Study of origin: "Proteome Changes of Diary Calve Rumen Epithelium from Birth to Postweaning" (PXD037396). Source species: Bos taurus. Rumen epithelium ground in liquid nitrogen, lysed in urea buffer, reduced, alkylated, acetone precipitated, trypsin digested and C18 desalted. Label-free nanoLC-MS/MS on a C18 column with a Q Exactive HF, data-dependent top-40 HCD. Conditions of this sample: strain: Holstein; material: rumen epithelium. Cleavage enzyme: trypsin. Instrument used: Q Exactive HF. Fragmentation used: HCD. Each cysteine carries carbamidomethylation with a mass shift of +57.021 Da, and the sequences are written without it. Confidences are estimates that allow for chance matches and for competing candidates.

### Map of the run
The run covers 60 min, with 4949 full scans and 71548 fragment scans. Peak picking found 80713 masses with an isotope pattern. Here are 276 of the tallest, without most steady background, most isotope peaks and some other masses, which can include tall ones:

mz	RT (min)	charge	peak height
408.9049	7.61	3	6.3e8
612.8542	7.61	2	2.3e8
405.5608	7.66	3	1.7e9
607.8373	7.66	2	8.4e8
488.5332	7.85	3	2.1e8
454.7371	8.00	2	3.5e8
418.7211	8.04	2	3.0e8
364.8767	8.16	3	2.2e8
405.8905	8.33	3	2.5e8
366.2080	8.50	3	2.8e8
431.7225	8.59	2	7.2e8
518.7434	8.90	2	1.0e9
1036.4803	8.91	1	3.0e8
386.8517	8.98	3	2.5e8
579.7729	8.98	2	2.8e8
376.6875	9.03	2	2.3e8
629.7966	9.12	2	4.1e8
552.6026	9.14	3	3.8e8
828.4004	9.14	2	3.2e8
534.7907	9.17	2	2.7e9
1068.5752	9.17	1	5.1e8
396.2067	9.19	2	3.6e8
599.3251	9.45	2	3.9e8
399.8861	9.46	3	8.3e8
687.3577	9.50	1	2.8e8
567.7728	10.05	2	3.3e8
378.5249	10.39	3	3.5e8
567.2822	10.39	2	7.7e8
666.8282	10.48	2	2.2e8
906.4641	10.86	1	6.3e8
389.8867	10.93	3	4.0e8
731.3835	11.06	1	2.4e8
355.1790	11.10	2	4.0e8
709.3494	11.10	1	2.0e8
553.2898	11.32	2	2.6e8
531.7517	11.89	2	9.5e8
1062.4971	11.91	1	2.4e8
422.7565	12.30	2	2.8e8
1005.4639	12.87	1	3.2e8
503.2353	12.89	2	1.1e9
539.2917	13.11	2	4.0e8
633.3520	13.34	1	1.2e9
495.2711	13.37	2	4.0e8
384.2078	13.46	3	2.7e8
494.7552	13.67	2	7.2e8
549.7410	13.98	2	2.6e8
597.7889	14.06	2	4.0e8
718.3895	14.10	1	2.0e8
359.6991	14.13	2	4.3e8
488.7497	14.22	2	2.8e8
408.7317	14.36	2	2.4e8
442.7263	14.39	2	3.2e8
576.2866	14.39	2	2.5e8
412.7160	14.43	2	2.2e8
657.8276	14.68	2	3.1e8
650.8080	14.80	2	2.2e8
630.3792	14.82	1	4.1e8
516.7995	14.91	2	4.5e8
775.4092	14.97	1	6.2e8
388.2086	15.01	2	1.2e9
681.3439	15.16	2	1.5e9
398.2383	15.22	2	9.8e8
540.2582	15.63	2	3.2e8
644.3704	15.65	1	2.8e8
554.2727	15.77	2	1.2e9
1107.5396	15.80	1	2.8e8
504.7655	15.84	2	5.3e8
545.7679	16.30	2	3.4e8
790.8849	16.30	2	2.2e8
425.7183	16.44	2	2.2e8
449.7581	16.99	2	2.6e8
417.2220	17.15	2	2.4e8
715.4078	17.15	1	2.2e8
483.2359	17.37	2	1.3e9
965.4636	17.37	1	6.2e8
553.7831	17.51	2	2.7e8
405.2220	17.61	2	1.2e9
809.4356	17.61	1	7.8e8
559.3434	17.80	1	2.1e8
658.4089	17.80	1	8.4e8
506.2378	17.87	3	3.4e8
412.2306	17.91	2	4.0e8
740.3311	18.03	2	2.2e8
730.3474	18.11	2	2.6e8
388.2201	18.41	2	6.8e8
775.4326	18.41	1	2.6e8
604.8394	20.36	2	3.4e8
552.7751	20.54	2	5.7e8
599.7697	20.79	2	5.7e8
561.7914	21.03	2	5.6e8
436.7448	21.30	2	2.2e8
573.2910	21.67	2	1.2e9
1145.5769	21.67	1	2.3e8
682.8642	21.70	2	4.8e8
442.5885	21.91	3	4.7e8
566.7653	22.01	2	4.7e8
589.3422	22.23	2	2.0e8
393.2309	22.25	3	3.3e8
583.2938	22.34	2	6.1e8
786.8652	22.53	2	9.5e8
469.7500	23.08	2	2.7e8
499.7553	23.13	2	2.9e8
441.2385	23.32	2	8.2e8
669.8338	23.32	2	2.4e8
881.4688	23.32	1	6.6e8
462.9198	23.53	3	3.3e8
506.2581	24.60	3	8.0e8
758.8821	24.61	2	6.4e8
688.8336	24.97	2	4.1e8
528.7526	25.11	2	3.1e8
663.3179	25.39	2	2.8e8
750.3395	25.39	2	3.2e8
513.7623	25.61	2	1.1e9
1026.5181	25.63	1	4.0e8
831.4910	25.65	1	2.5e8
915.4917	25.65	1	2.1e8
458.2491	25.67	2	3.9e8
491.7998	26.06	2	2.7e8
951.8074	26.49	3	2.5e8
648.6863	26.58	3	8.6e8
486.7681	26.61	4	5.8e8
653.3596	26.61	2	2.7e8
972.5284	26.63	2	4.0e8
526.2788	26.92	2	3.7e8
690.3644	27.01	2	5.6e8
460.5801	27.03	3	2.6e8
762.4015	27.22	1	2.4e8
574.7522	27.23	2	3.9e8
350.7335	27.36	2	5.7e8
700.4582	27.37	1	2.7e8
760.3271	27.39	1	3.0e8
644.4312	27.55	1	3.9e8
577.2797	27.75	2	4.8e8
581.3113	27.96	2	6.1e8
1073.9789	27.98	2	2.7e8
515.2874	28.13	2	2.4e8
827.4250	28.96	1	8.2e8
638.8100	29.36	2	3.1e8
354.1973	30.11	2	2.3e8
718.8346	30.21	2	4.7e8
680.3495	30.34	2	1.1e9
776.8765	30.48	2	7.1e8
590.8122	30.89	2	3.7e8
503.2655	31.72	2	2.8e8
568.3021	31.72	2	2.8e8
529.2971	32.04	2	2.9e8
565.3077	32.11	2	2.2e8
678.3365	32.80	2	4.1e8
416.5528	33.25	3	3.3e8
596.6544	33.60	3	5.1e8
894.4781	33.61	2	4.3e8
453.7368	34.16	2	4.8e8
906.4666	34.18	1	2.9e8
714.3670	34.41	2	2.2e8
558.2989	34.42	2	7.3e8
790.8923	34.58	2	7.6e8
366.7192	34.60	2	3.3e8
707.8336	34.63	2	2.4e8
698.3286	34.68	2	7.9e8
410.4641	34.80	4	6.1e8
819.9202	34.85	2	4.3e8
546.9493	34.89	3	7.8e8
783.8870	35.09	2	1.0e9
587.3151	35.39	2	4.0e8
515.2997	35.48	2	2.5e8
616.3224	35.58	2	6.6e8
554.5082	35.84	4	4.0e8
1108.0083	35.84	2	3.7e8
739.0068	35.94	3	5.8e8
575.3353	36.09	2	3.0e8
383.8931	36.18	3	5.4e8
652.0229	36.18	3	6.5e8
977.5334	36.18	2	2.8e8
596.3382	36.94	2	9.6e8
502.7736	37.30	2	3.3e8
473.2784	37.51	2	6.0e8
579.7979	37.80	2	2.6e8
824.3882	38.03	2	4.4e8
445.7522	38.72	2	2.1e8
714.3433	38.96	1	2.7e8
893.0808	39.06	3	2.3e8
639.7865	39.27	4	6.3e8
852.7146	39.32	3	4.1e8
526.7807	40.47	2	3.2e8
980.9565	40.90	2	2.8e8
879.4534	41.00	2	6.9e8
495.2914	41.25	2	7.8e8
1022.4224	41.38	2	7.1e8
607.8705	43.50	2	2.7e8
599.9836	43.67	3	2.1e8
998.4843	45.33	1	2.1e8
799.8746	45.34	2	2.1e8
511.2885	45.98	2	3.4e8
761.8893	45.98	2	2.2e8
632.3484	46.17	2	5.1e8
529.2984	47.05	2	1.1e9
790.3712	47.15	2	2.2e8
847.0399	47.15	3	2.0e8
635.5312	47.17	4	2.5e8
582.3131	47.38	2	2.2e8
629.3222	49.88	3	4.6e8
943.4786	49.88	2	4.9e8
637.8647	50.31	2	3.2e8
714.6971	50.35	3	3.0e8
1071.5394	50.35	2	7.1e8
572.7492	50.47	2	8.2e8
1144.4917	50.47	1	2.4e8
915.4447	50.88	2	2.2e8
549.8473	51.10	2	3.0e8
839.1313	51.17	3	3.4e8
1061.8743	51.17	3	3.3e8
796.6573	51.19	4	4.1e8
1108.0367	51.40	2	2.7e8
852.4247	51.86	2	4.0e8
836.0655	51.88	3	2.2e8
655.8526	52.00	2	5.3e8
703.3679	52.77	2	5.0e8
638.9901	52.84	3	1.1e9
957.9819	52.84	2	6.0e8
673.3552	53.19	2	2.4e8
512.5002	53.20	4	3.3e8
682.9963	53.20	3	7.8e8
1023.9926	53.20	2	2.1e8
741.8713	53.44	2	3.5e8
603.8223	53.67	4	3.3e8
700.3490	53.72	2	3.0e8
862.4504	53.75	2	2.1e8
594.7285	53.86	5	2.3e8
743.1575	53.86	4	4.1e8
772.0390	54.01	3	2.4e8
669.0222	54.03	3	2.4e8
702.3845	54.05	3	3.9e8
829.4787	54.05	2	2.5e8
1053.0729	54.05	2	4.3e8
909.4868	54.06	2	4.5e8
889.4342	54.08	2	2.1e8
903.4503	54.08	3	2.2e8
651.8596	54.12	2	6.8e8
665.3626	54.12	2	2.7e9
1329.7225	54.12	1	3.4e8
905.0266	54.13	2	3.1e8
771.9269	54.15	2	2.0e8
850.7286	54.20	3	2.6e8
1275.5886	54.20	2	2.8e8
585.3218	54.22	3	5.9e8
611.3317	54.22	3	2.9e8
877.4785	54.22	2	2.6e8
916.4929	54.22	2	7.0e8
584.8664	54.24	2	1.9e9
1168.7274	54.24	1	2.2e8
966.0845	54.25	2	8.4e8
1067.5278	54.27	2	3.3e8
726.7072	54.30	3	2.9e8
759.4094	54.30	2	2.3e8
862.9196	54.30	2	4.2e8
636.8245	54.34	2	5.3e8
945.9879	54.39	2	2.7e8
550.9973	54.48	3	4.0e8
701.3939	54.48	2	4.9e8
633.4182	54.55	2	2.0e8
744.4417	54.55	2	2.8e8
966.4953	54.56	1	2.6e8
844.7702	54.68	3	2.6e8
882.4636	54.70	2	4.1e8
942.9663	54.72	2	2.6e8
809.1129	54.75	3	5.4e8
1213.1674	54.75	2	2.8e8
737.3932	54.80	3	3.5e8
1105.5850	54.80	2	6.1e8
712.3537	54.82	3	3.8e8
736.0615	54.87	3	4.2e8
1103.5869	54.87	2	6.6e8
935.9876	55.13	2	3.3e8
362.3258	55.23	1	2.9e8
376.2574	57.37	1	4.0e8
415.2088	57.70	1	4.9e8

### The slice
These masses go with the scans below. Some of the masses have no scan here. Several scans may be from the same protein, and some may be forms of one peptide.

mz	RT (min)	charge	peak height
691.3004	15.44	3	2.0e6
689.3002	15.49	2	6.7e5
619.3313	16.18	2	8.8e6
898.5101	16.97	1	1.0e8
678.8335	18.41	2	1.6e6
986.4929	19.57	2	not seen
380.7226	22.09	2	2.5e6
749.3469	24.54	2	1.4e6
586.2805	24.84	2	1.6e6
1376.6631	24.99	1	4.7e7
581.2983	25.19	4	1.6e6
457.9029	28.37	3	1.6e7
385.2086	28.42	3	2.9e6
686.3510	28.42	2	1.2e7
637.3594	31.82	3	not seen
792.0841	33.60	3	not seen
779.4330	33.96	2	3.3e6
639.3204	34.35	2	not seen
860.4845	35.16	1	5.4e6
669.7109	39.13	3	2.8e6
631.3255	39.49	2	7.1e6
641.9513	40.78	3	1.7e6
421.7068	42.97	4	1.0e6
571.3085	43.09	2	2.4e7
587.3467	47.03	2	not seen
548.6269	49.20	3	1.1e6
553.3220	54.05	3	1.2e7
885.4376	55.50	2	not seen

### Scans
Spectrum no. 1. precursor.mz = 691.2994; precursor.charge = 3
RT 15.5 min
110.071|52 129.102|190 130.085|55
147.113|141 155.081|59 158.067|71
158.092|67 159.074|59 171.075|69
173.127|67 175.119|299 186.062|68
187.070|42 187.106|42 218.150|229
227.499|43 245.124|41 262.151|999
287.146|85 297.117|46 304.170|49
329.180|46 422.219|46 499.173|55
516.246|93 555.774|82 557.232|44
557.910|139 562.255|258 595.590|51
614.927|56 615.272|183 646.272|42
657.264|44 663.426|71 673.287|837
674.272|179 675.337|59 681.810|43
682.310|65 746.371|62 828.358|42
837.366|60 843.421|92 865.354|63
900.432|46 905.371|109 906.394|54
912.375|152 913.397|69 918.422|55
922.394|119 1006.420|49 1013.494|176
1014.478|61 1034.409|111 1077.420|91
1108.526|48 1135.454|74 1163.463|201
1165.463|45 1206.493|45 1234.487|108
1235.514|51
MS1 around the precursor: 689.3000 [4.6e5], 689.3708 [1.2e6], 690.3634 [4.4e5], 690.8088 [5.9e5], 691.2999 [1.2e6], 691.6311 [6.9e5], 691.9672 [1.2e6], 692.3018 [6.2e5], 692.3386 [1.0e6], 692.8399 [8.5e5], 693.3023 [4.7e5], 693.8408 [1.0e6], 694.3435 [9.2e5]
Assigned peaks: nothing assigned
Top candidate: not identified

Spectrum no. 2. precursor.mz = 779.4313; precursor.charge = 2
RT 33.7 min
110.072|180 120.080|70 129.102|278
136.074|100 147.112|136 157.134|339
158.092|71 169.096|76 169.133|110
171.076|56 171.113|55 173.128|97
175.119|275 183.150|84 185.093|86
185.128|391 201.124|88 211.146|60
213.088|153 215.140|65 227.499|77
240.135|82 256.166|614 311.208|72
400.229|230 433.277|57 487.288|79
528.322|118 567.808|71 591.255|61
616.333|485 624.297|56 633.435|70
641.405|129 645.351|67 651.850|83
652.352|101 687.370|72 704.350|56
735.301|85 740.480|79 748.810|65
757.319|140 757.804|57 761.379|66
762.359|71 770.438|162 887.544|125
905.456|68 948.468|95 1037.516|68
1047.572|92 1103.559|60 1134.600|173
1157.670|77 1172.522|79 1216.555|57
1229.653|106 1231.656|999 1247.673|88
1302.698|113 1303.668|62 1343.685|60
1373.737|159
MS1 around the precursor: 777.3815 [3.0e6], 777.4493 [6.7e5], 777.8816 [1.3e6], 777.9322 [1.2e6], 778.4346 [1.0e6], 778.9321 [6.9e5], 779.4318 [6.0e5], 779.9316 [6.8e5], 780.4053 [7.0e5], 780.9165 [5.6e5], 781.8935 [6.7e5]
Assigned peaks:
- 120.08: immonium F
- 157.13: a2
- 158.09: y1-NH3
- 169.10: int(AP)
- 175.12: y1
- 185.09: int(PS)
- 185.13: b2
- 240.14: int(AAP)
- 256.17: b3
- 400.23: y3
- 528.32: y4
- 567.81: y9^2
- 591.26: int(PSCFV)
- 616.33: y10^2
- 641.41: y5
- 651.85: y11^2
- 652.35: y11^2 isotope
- 687.37: y12^2
- 740.48: y6
- 887.54: y7
- 1047.57: y8
- 1134.60: y9
- 1231.66: y10
- 1302.70: y11
- 1373.74: y12
Top candidate: AIAAPSCFVLKPQR
Probability: 0.99

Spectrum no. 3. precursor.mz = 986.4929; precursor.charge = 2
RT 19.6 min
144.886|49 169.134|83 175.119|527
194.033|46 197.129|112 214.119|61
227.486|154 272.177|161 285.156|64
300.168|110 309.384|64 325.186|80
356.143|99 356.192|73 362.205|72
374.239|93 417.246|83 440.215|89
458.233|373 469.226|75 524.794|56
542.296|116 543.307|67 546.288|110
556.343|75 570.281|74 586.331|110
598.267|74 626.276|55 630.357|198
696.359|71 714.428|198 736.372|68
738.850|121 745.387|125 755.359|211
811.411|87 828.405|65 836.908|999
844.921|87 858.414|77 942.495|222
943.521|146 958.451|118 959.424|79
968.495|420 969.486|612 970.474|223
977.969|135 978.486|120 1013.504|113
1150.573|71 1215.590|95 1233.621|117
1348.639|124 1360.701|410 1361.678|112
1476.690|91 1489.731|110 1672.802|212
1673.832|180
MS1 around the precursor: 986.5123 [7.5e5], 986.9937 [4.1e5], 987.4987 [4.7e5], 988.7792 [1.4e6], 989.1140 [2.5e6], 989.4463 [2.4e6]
Assigned peaks:
- 175.12: y1
- 272.18: a2
- 300.17: b2
- 325.19: int(PVQ)
- 440.22: int(PVQD)
- 458.23: y4
- 586.33: y5
- 714.43: y6
- 738.85: y13^2
- 828.41: y15-NH3^2
- 836.91: y15^2
- 977.97: prec-NH3^2
- 1215.59: y11-H2O
- 1233.62: y11
- 1348.64: y12
- 1476.69: y13
- 1672.80: y15
Top candidate: WLPVQDSSTEDKKPGER
Probability: 0.99

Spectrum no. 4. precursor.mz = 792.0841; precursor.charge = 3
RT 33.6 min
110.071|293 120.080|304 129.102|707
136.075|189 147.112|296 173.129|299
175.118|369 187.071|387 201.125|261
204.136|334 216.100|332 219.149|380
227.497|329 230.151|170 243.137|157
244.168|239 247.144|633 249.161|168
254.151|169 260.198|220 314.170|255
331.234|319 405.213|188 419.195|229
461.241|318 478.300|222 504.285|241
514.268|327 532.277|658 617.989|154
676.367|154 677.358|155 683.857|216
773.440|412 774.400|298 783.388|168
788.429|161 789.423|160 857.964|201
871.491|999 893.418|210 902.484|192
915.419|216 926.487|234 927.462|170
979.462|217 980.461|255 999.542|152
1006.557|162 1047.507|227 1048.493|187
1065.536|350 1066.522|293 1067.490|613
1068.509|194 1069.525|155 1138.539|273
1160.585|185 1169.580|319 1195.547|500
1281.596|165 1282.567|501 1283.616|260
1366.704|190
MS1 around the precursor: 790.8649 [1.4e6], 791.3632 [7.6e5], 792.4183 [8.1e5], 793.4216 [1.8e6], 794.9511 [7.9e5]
Assigned peaks:
- 110.07: immonium H
- 120.08: immonium F
- 129.10: y1-H2O
- 136.08: immonium Y
- 147.11: y1
- 204.14: y2
- 216.10: int(GSA)
- 219.15: a2
- 247.14: b2
- 857.96: y17^2
- 871.49: y8
- 926.49: y18^2
- 1047.51: b10
- 1160.59: b11
Top candidate: VFIYHGSAN[+0.9840]GINTKPTQVLEGK
Probability: 0.80
Alternatives: none of these, 0.20

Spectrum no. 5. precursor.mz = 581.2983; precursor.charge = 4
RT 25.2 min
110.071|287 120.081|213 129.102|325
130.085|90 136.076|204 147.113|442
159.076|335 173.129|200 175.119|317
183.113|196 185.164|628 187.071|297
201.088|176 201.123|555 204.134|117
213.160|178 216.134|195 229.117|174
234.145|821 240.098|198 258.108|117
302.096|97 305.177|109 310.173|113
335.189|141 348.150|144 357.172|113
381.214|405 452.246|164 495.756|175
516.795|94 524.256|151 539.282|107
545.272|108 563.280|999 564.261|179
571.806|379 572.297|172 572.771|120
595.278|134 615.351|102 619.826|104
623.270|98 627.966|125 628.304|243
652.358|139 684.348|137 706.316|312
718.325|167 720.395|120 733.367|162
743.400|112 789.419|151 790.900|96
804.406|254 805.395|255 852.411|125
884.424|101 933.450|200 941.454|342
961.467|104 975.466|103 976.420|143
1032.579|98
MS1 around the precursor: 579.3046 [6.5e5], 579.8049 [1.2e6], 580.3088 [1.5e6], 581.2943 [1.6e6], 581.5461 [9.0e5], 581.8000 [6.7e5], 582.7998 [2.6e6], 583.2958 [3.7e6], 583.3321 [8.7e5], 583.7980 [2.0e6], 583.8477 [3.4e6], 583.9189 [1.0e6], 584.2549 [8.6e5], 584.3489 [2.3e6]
Assigned peaks:
- 110.07: immonium H
- 175.12: y1
- 185.16: a2
- 213.16: b2
- 615.35: y5
- 619.83: y10^2
- 627.97: y16^3
- 628.30: y16^3 isotope
- 684.35: y11^2
- 743.40: y6
- 790.90: y13^2
- 941.45: y16^2
Top candidate: LVEVN[+0.9840]GENVEKETHQQVVNR
Probability: 0.65
Alternatives: LVEVNGEN[+0.9840]VEKETHQQVVNR, 0.10; none of these, 0.25
Too few site-determining ions to place the modification firmly.

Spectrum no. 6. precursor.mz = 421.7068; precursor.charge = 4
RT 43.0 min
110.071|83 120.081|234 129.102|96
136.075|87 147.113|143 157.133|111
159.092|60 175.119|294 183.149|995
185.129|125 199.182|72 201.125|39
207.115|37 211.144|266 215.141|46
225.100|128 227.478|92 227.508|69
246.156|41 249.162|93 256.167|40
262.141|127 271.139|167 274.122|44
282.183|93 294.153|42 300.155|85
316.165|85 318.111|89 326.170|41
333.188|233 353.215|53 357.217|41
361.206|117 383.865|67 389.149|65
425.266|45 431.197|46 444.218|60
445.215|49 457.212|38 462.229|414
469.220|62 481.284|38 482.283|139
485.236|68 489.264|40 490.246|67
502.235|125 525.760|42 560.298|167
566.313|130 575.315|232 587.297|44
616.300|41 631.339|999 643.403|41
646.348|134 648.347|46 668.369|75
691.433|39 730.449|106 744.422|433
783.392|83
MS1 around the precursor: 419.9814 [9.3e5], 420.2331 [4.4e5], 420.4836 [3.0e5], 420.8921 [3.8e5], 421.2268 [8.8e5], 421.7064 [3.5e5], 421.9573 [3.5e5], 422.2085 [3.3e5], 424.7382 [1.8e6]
Assigned peaks:
- 110.07: immonium H
- 120.08: immonium F
- 159.09: immonium W
- 175.12: y1
- 225.10: b2
- 294.15: a3
- 326.17: y5-NH3^2
- 425.27: y3
- 469.22: b4
- 482.28: y4
- 525.76: y9-H2O^2
- 668.37: y5
- 783.39: y6
Top candidate: SHPFFEGVDWGHIR
Probability: 0.99

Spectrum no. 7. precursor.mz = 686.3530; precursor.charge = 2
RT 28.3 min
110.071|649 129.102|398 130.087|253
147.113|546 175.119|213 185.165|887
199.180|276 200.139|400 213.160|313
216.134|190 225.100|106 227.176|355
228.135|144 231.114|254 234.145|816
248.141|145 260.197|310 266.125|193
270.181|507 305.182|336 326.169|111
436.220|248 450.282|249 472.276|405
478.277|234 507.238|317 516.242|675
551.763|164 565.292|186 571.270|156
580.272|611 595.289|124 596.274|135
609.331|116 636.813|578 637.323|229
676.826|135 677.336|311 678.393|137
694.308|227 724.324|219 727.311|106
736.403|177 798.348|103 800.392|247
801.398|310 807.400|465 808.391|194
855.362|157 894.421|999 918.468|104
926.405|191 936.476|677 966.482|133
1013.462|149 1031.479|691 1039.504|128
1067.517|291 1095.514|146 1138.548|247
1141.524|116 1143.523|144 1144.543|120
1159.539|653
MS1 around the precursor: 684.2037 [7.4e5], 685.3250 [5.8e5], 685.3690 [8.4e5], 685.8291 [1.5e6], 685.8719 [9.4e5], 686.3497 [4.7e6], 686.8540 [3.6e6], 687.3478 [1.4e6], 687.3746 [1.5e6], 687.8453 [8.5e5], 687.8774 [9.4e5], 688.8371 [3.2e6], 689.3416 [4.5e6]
Assigned peaks:
- 110.07: immonium H
- 129.10: y1-H2O
- 130.09: y1-NH3
- 147.11: y1
- 185.17: a2
- 213.16: b2
- 216.13: y2-H2O
- 234.15: y2
- 266.13: int(GAH)
- 270.18: b3
- 305.18: y3
- 436.22: y4
- 450.28: a5
- 478.28: b5
- 507.24: y9-H2O^2
- 516.24: y9^2
- 551.76: y10^2
- 571.27: y11-H2O^2
- 580.27: y11^2
- 636.81: y12^2
- 678.39: b7
- 694.31: y6
- 894.42: y8
- 918.47: b9-H2O
- 936.48: b9
- 1013.46: y9-H2O
- 1031.48: y9
- 1067.52: b10
- 1138.55: b11
- 1141.52: y11-H2O
- 1159.54: y11
Top candidate: VLGAHSLEEMASK
Probability: 0.99

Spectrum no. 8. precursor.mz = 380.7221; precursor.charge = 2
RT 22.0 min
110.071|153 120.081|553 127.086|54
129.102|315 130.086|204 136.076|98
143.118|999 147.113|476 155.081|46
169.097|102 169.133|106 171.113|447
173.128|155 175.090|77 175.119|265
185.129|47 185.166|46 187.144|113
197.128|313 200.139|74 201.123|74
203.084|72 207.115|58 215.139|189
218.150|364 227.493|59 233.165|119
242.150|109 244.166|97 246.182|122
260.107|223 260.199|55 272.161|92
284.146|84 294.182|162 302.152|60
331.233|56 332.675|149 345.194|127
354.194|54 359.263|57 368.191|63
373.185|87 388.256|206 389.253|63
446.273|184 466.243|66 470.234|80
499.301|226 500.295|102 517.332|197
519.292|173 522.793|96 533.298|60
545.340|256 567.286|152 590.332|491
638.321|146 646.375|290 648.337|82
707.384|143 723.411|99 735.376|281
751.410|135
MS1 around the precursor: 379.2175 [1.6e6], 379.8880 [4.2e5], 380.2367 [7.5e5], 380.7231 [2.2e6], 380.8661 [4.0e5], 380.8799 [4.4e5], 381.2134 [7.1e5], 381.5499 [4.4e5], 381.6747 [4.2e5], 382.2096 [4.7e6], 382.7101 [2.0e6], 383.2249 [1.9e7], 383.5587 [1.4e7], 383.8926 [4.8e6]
Assigned peaks:
- 129.10: y1-H2O
- 130.09: y1-NH3
- 143.12: a2
- 147.11: y1
- 171.11: b2
- 200.14: y2-H2O
- 201.12: y2-NH3
- 218.15: y2
- 242.15: b3
- 260.11: int(AMG)
- 302.15: int(MGI)
- 331.23: y3
- 388.26: y4
- 519.29: y5
- 590.33: y6
Top candidate: GLAMGIAK
Probability: 0.99

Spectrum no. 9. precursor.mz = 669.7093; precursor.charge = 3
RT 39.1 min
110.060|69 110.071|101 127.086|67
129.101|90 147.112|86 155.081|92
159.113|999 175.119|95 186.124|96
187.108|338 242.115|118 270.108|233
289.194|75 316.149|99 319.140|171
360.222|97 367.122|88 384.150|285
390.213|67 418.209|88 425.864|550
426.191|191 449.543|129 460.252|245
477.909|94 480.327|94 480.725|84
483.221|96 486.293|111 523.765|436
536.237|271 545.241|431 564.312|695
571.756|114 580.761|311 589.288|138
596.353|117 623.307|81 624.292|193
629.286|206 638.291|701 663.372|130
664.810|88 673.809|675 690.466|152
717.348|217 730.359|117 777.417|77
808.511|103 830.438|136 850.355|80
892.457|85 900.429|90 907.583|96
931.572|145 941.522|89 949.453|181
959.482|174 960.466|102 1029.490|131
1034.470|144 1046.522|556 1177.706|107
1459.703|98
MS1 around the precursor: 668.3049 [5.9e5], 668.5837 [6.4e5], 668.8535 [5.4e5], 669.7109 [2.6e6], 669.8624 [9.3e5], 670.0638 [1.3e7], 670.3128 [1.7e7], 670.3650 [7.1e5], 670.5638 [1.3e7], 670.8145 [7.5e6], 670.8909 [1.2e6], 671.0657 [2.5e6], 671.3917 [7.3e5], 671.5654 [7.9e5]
Assigned peaks:
- 127.09: b2-NH3^2
- 175.12: y1
- 289.19: b5^2
- 460.25: y4
- 480.33: b4
- 589.29: y5
- 690.47: b6
- 717.35: y6
- 830.44: y7
- 931.57: b9-H2O
- 959.48: y8
- 1177.71: b11
Top candidate: LRPIPITASVEIQEPSTR
Probability: 0.90

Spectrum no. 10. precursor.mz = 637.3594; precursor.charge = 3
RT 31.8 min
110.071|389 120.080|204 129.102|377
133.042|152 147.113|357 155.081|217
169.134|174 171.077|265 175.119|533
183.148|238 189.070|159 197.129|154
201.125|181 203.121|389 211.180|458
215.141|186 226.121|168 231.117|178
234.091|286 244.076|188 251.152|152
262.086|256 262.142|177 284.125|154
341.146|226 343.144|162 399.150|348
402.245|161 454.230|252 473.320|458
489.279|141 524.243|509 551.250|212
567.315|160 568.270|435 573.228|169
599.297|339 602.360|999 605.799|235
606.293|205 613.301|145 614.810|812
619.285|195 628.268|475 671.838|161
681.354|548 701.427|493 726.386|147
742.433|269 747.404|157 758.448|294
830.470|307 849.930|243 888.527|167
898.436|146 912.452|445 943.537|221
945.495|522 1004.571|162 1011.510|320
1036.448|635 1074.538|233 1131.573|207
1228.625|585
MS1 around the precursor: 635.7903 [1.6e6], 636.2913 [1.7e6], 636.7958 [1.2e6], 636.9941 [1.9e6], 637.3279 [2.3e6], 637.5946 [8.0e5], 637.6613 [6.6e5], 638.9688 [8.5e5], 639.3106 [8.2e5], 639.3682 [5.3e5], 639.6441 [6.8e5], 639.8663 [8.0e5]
Assigned peaks:
- 110.07: immonium H
- 175.12: y1
- 251.15: b2
- 402.25: y4
- 489.28: y5
- 602.36: y6
- 701.43: y7
- 742.43: b6
- 758.45: y8
- 830.47: y16^2
- 943.54: y10
Top candidate: IHQHILPQGQGVLSGIGR
Probability: 0.99

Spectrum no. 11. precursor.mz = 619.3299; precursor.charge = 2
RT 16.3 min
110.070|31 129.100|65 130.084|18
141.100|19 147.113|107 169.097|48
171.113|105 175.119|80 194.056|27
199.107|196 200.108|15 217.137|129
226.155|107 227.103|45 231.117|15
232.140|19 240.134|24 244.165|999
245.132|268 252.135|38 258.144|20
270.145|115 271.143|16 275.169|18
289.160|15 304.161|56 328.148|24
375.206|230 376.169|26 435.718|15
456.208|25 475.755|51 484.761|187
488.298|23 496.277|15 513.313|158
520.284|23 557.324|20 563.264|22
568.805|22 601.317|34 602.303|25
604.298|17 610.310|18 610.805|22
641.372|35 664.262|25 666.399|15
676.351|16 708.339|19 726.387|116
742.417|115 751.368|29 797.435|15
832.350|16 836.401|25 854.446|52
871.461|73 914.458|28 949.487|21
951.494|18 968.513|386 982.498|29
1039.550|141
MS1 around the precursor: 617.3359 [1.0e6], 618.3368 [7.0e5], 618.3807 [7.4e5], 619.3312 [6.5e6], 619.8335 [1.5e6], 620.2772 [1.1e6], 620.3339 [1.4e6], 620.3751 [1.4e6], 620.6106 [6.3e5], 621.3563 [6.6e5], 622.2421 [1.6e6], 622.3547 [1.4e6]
Assigned peaks:
- 171.11: a2
- 175.12: y1
- 199.11: b2
- 232.14: y2
- 252.14: b3-H2O
- 270.15: b3
- 328.15: int(PET)
- 456.21: int(PETQ)
- 475.76: y9-H2O^2
- 484.76: y9^2
- 513.31: y5
- 520.28: y10^2
- 568.81: y11^2
- 641.37: y6
- 742.42: y7
- 871.46: y8
- 951.49: y9-NH3
- 968.51: y9
- 1039.55: y10
Top candidate: TPAPETQPALGR
Probability: 0.99

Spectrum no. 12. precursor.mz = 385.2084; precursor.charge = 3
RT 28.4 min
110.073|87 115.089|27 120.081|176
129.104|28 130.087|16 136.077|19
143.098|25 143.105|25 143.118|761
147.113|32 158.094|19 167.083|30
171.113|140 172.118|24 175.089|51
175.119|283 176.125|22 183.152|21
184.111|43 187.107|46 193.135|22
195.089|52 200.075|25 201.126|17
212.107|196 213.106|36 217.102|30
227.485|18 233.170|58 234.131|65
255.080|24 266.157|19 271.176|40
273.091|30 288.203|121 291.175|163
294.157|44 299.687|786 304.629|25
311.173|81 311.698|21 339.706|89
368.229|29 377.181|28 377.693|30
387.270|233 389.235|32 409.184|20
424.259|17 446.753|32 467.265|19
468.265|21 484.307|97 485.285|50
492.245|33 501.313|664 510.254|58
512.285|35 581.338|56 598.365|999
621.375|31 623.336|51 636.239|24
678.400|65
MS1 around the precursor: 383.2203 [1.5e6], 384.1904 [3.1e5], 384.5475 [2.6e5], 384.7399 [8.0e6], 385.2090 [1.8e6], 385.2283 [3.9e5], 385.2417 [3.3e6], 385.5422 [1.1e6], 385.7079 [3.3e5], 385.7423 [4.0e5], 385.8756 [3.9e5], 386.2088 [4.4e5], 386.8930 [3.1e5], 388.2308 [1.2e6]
Assigned peaks:
- 110.07: immonium H
- 120.08: immonium F
- 158.09: y1-NH3
- 175.12: y1
- 193.14: y3^2
- 271.18: y2-NH3
- 288.20: y2
- 339.71: y6^2
- 368.23: y3-NH3
- 389.24: y7^2
- 446.75: y8^2
- 621.38: y5
- 678.40: y6
Top candidate: NFDVGHVPIR
Probability: 0.99

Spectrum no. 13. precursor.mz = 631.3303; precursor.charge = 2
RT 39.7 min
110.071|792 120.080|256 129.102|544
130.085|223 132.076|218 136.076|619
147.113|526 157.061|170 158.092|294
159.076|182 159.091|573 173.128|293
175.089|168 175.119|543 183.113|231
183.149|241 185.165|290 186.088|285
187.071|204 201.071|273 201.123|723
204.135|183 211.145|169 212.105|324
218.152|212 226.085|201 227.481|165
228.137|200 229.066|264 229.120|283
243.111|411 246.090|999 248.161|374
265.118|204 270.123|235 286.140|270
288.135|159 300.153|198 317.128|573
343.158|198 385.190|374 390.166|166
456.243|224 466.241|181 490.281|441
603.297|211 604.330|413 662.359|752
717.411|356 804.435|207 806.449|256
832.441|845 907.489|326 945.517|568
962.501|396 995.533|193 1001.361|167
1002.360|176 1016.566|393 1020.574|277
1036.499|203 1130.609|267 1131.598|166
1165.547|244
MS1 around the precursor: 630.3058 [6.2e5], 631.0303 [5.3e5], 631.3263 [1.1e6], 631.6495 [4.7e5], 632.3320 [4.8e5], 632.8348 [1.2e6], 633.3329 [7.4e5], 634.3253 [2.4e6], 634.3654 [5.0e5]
Assigned peaks:
- 129.10: y1-H2O
- 130.09: y1-NH3
- 147.11: y1
- 229.07: b2-NH3
- 246.09: b2
- 248.16: y2
- 300.15: int(ALD)
- 317.13: b3
- 456.24: int(LDLN)
- 490.28: y4
- 604.33: y5
- 717.41: y6
- 832.44: y7
- 945.52: y8
- 1016.57: y9
- 1130.61: y10
Top candidate: MNALDLNLETK
Probability: 0.99

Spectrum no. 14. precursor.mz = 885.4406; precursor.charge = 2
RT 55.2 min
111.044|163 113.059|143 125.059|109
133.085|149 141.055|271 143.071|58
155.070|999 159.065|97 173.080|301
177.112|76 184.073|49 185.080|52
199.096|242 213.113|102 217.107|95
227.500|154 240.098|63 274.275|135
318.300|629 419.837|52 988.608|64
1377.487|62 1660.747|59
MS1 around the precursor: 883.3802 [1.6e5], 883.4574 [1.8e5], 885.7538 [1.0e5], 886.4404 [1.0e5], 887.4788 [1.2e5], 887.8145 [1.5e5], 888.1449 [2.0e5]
Assigned peaks: nothing assigned
Top candidate: unidentified

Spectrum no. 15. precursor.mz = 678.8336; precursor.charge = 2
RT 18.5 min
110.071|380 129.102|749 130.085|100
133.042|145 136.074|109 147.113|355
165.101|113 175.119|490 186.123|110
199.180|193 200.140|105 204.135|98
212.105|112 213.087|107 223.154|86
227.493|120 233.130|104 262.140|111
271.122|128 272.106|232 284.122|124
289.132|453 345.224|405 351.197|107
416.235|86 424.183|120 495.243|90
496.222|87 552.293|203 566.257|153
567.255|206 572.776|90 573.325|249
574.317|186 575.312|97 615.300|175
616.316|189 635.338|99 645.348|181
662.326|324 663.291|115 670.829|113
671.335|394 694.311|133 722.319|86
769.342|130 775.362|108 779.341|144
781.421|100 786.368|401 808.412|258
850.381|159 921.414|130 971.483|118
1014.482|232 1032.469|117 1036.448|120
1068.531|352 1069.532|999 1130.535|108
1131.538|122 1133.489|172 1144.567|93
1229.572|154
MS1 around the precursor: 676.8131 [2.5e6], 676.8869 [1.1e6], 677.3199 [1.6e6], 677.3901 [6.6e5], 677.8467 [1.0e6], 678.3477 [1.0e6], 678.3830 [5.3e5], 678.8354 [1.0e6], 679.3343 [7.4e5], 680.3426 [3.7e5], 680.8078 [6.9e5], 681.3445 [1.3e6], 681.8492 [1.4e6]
Assigned peaks:
- 129.10: y1-H2O
- 130.09: y1-NH3
- 133.04: immonium C(cam)
- 136.07: immonium Y
- 147.11: y1
- 262.14: y2
- 271.12: b2-H2O
- 272.11: b2-NH3
- 289.13: b2
- 424.18: int(PYY)
- 566.26: int(PYYAA)
- 574.32: y5
- 645.35: y6
- 694.31: b5-H2O
- 808.41: y7
- 971.48: y8
- 1068.53: y9
Top candidate: KCPYYAAQLDK
Probability: 0.99

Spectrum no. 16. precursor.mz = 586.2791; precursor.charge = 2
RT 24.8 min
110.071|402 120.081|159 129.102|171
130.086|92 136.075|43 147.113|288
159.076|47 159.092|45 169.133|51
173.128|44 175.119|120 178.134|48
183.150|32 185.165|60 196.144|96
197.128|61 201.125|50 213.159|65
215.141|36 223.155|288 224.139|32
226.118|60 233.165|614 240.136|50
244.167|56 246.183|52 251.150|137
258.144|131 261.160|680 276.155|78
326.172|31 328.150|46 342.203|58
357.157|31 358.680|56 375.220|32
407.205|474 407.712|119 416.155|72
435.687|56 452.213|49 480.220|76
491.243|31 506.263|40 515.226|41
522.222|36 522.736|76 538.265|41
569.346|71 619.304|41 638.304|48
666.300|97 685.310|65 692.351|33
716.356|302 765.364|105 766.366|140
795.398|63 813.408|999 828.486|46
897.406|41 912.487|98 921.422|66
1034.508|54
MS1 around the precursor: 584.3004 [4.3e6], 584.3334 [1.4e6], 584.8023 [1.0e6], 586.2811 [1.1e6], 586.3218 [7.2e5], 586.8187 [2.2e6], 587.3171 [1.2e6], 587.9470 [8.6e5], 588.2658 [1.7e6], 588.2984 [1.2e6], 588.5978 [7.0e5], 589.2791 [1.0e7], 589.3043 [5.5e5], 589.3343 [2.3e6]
Assigned peaks:
- 110.07: immonium H
- 129.10: y1-H2O
- 130.09: y1-NH3
- 147.11: y1
- 159.09: immonium W
- 223.16: a2
- 251.15: b2
- 258.14: y2-H2O
- 276.16: y2
- 416.16: int(NDW)
- 452.21: y7-H2O^2
- 480.22: b4
- 506.26: y4
- 515.23: int(NDWV)
- 638.30: a5
- 666.30: b5
- 692.35: y5
- 765.36: b6
- 921.42: y7
- 1034.51: y8
Top candidate: HINDWVMEK
Probability: 0.99

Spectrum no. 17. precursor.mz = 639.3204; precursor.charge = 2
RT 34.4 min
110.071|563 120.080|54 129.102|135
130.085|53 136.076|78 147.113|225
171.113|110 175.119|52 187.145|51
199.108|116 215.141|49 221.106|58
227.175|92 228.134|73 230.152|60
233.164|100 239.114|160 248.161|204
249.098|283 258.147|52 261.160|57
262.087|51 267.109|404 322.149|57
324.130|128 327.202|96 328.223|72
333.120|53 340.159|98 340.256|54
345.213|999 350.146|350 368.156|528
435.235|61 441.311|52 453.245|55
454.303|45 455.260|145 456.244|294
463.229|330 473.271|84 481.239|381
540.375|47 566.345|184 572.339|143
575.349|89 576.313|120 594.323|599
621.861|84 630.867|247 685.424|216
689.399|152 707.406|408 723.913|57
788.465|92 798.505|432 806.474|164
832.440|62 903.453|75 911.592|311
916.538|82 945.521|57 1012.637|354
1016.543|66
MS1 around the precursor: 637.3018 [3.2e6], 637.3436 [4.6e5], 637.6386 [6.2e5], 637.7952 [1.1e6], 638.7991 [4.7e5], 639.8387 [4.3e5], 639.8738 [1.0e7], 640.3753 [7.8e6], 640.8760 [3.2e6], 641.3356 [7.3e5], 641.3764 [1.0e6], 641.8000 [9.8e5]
Relative to scan 13, this peptide measures about 15.98 Da heavier. Shared peaks include scan 13's y1, y2, y7, y8 and y9.
Assigned peaks:
- 129.10: y1-H2O
- 130.09: y1-NH3
- 147.11: y1
- 230.15: y2-H2O
- 248.16: y2
- 262.09: b2
- 333.12: b3
- 473.27: y8^2
- 832.44: y7
- 945.52: y8
- 1016.54: y9
Top candidate: M[+15.9949]NALDLNLETK
Probability: 0.90

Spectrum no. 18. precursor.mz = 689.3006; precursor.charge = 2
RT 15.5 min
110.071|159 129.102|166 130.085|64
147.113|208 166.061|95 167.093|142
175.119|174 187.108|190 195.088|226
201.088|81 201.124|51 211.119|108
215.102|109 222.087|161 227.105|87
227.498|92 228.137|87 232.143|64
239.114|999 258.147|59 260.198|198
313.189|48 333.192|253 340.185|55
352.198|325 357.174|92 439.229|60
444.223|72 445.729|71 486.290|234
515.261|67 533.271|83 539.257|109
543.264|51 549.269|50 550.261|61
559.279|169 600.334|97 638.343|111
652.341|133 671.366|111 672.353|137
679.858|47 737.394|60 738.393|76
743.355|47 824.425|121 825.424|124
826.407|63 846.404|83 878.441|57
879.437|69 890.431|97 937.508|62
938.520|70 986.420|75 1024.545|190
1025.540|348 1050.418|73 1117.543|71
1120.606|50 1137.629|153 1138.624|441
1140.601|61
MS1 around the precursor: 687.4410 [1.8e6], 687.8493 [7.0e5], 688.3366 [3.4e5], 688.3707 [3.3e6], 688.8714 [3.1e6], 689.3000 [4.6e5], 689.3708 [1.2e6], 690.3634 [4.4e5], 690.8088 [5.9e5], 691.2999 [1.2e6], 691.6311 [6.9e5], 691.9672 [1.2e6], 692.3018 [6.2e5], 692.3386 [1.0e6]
Assigned peaks:
- 110.07: immonium H
- 129.10: y1-H2O
- 130.09: y1-NH3
- 147.11: y1
- 187.11: a2
- 201.12: y2-NH3
- 215.10: b2
- 549.27: y5
- 743.36: y7
- 986.42: y9-CH4SO
- 1050.42: y9
Top candidate: DVLCM[+15.9949]GHAEMAK
Probability: 0.90

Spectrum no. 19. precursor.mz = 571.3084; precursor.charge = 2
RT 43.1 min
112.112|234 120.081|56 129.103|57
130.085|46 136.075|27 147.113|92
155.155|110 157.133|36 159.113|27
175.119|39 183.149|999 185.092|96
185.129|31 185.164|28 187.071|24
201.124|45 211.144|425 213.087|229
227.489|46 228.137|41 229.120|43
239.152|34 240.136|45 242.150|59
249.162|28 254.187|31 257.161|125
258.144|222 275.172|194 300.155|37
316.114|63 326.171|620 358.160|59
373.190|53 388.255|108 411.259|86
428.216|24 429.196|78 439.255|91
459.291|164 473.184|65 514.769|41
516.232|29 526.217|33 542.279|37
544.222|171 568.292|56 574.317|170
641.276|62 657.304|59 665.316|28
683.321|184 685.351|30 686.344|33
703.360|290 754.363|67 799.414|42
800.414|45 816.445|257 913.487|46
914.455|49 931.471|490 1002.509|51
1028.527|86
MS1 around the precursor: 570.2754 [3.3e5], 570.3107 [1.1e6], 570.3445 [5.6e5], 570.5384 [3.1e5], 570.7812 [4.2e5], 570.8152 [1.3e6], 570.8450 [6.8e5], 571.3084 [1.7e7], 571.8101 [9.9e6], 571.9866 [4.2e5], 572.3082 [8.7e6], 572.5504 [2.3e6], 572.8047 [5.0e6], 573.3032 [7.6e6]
Assigned peaks:
- 136.08: immonium Y
- 175.12: y1
- 183.15: a2
- 185.09: int(PD-CO)
- 201.12: int(DL-CO)
- 211.14: b2
- 213.09: int(PD)
- 229.12: int(DL)
- 326.17: b3
- 439.26: b4
- 514.77: y9^2
- 686.34: y6-NH3
- 703.36: y6
- 799.41: y7-NH3
- 816.45: y7
- 914.46: y8-NH3
- 931.47: y8
- 1028.53: y9
Top candidate: LPDLYGNPPR
Probability: 0.85
Alternatives: none of these, 0.15

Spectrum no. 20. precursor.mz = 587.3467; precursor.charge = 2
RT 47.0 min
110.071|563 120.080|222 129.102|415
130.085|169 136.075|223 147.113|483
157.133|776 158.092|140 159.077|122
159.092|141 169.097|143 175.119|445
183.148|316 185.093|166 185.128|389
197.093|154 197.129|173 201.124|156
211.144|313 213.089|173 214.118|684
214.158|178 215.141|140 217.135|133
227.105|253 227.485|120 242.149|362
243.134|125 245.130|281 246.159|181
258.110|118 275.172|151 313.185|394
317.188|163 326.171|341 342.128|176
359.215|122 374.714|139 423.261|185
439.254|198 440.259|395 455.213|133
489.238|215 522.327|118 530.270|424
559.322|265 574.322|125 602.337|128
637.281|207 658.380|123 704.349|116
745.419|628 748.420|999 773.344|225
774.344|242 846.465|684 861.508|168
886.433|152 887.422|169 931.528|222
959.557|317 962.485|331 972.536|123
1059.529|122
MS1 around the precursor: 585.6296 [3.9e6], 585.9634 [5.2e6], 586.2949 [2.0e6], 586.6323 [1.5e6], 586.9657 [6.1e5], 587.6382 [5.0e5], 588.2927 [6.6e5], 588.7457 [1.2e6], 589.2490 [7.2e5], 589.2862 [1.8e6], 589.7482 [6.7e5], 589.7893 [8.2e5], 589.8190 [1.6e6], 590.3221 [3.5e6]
Assigned peaks:
- 129.10: y1-H2O
- 130.09: y1-NH3
- 136.08: immonium Y
- 147.11: y1
- 157.13: a2
- 185.13: b2
- 313.19: b3
- 317.19: y5-H2O^2
- 326.17: int(PEV)
- 374.71: y6^2
- 423.26: y3
- 439.25: int(IPEV)
- 522.33: y4
- 748.42: y6
- 861.51: y7
- 972.54: y8-NH3
Top candidate: ALQIPEVYLK
Probability: 0.99

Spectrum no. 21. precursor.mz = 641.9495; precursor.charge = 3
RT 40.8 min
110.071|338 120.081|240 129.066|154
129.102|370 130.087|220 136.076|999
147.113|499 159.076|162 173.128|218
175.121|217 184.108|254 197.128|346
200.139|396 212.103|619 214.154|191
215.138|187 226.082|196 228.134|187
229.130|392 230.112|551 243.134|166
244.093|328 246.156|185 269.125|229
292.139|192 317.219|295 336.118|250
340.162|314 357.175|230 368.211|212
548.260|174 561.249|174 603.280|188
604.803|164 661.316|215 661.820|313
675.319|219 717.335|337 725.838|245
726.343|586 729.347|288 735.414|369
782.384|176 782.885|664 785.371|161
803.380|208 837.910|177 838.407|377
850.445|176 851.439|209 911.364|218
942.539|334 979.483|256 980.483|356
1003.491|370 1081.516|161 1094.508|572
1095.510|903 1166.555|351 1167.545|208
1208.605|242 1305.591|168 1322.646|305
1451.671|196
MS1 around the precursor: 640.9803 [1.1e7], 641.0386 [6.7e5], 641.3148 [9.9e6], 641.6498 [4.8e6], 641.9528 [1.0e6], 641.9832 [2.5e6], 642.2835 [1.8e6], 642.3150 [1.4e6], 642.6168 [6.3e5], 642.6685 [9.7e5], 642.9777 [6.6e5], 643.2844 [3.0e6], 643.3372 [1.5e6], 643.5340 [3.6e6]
Assigned peaks:
- 110.07: immonium H
- 136.08: immonium Y
- 175.12: y1
- 229.13: y2-NH3
- 246.16: y2
- 292.14: int(PGH)
- 336.12: b3
- 675.32: y5
- 729.35: y12^2
- 785.37: y6-H2O
- 803.38: y6
- 1003.49: y8
- 1166.56: y9
Top candidate: DGYMPGHYSLQNWEAR
Probability: 0.99
Probably mixed in: AGTQIENIDEDFRDGLK, charge 3, m/z 640.98; its peaks: b2 129.07, y1 147.11, b3 230.11, y3 317.22, y6 735.41, y8 979.48, y9 1094.51

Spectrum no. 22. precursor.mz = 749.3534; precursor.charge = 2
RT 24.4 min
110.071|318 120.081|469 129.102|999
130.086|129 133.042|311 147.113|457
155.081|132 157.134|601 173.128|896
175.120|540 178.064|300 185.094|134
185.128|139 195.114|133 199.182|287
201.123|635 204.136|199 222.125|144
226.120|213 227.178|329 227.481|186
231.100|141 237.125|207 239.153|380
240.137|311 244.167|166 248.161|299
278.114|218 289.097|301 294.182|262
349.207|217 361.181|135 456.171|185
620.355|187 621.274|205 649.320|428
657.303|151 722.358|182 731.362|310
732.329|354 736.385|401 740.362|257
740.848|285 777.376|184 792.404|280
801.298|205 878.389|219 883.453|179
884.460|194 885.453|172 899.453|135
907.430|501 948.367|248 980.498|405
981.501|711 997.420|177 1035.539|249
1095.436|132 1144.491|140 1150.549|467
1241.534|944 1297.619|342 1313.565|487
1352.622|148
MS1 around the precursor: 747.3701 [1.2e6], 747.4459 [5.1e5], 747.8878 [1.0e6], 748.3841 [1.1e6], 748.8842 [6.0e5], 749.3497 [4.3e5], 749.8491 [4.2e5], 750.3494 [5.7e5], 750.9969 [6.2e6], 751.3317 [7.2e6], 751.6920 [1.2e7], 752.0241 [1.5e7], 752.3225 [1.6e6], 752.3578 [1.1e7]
Assigned peaks:
- 110.07: immonium H
- 120.08: immonium F
- 129.10: y1-H2O
- 130.09: y1-NH3
- 133.04: immonium C(cam)
- 147.11: y1
- 239.15: b2-H2O
- 240.14: b2-NH3
- 294.18: y2
- 621.27: y10^2
- 722.36: y6
- 740.85: prec-NH3^2
- 997.42: y8
- 1144.49: y9
- 1241.53: y10
Top candidate: KQPFCDGSHFFK
Probability: 0.99

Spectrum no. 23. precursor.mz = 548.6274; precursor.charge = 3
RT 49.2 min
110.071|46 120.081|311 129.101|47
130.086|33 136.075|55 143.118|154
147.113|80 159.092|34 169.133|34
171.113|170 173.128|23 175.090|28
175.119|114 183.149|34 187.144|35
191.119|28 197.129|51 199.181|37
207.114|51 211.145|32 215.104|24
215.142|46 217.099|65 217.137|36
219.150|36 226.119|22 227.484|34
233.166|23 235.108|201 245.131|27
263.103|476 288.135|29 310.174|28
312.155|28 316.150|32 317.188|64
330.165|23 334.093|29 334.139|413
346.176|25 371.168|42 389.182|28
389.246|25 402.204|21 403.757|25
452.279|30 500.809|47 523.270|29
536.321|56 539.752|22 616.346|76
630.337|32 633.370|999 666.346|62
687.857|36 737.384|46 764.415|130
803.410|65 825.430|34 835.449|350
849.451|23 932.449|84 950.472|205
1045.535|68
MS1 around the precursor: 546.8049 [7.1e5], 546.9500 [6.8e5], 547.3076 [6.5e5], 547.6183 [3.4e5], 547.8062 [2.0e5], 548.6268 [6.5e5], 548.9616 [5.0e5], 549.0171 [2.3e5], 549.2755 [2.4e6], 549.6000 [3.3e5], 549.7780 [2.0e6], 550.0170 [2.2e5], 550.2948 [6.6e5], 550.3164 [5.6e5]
Assigned peaks:
- 110.07: immonium H
- 129.10: y1-H2O
- 130.09: y1-NH3
- 136.08: immonium Y
- 143.12: a2
- 147.11: y1
- 171.11: b2
- 310.17: y2
- 402.20: y7^2
- 523.27: y9^2
- 630.34: y11^2
- 666.35: y6
- 687.86: y12^2
- 737.38: y13^2
- 803.41: y7
- 932.45: y8
- 1045.54: y9
Top candidate: VAVDTLIEHGLDAYK
Probability: 0.99
Probably mixed in: FDAMPFTLR, charge 2, m/z 549.28; its peaks: y1 175.12, b2 263.10, b3 334.14, y4 536.32, y5 633.37, y6 764.42, y7 835.45, y8 950.47

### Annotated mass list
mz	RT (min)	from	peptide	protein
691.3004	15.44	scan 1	not assigned	-
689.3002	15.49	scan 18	DVLCM[+15.9949]GHAEMAK	PGD
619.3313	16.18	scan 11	TPAPETQPALGR	LAD1
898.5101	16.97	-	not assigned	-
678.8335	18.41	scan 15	KCPYYAAQLDK	HMOX2
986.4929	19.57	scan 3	WLPVQDSSTEDKKPGER	SPCS1
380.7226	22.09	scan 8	GLAMGIAK	GSS
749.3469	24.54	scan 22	KQPFCDGSHFFK	MLLT6
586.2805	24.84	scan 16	HINDWVMEK	SERPINB8
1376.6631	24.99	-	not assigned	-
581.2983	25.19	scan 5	LVEVN[+0.9840]GENVEKETHQQVVNR (uncertain)	NHERF1, if the peptide is right
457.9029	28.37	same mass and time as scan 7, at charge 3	VLGAHSLEEMASK	PGD
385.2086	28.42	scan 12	NFDVGHVPIR	METAP2
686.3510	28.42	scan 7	VLGAHSLEEMASK	PGD
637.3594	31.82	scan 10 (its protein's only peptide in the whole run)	IHQHILPQGQGVLSGIGR	NUP133 (rests on one peptide)
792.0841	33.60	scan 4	VFIYHGSAN[+0.9840]GINTKPTQVLEGK (uncertain)	ITGA6, if the peptide is right
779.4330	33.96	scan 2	AIAAPSCFVLKPQR	GSS
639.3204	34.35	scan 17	M[+15.9949]NALDLNLETK	HMOX2
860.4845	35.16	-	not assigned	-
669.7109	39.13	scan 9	LRPIPITASVEIQEPSTR	ITGA6
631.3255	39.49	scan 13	MNALDLNLETK	HMOX2
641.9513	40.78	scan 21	DGYMPGHYSLQNWEAR	GSS
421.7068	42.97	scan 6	SHPFFEGVDWGHIR	STK38L
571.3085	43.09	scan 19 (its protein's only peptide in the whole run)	LPDLYGNPPR	SCN5A (rests on one peptide)
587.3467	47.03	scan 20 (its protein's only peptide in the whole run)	ALQIPEVYLK	GAPVD1 (rests on one peptide)
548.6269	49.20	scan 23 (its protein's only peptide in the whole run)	VAVDTLIEHGLDAYK	FAM83B (rests on one peptide)
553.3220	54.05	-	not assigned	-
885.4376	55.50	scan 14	not assigned	-

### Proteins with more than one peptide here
- Scans 2, 8 and 21: 3 peptides of Glutathione synthetase (GSS, Q5EAC2). These scans cover residues 187-194, 268-283 and 354-367 of its 474 residues.
- Scans 7 and 18: 2 peptides of 6-phosphogluconate dehydrogenase, decarboxylating (PGD, A0A3S5ZPM3). These scans cover residues 128-140 and 283-294 of its 559 residues.
- Scans 13, 15 and 17: 2 peptides of heme oxygenase (biliverdin-producing) (HMOX2, F1MTY9). These scans cover residues 226-236 and 302-312 of its 354 residues.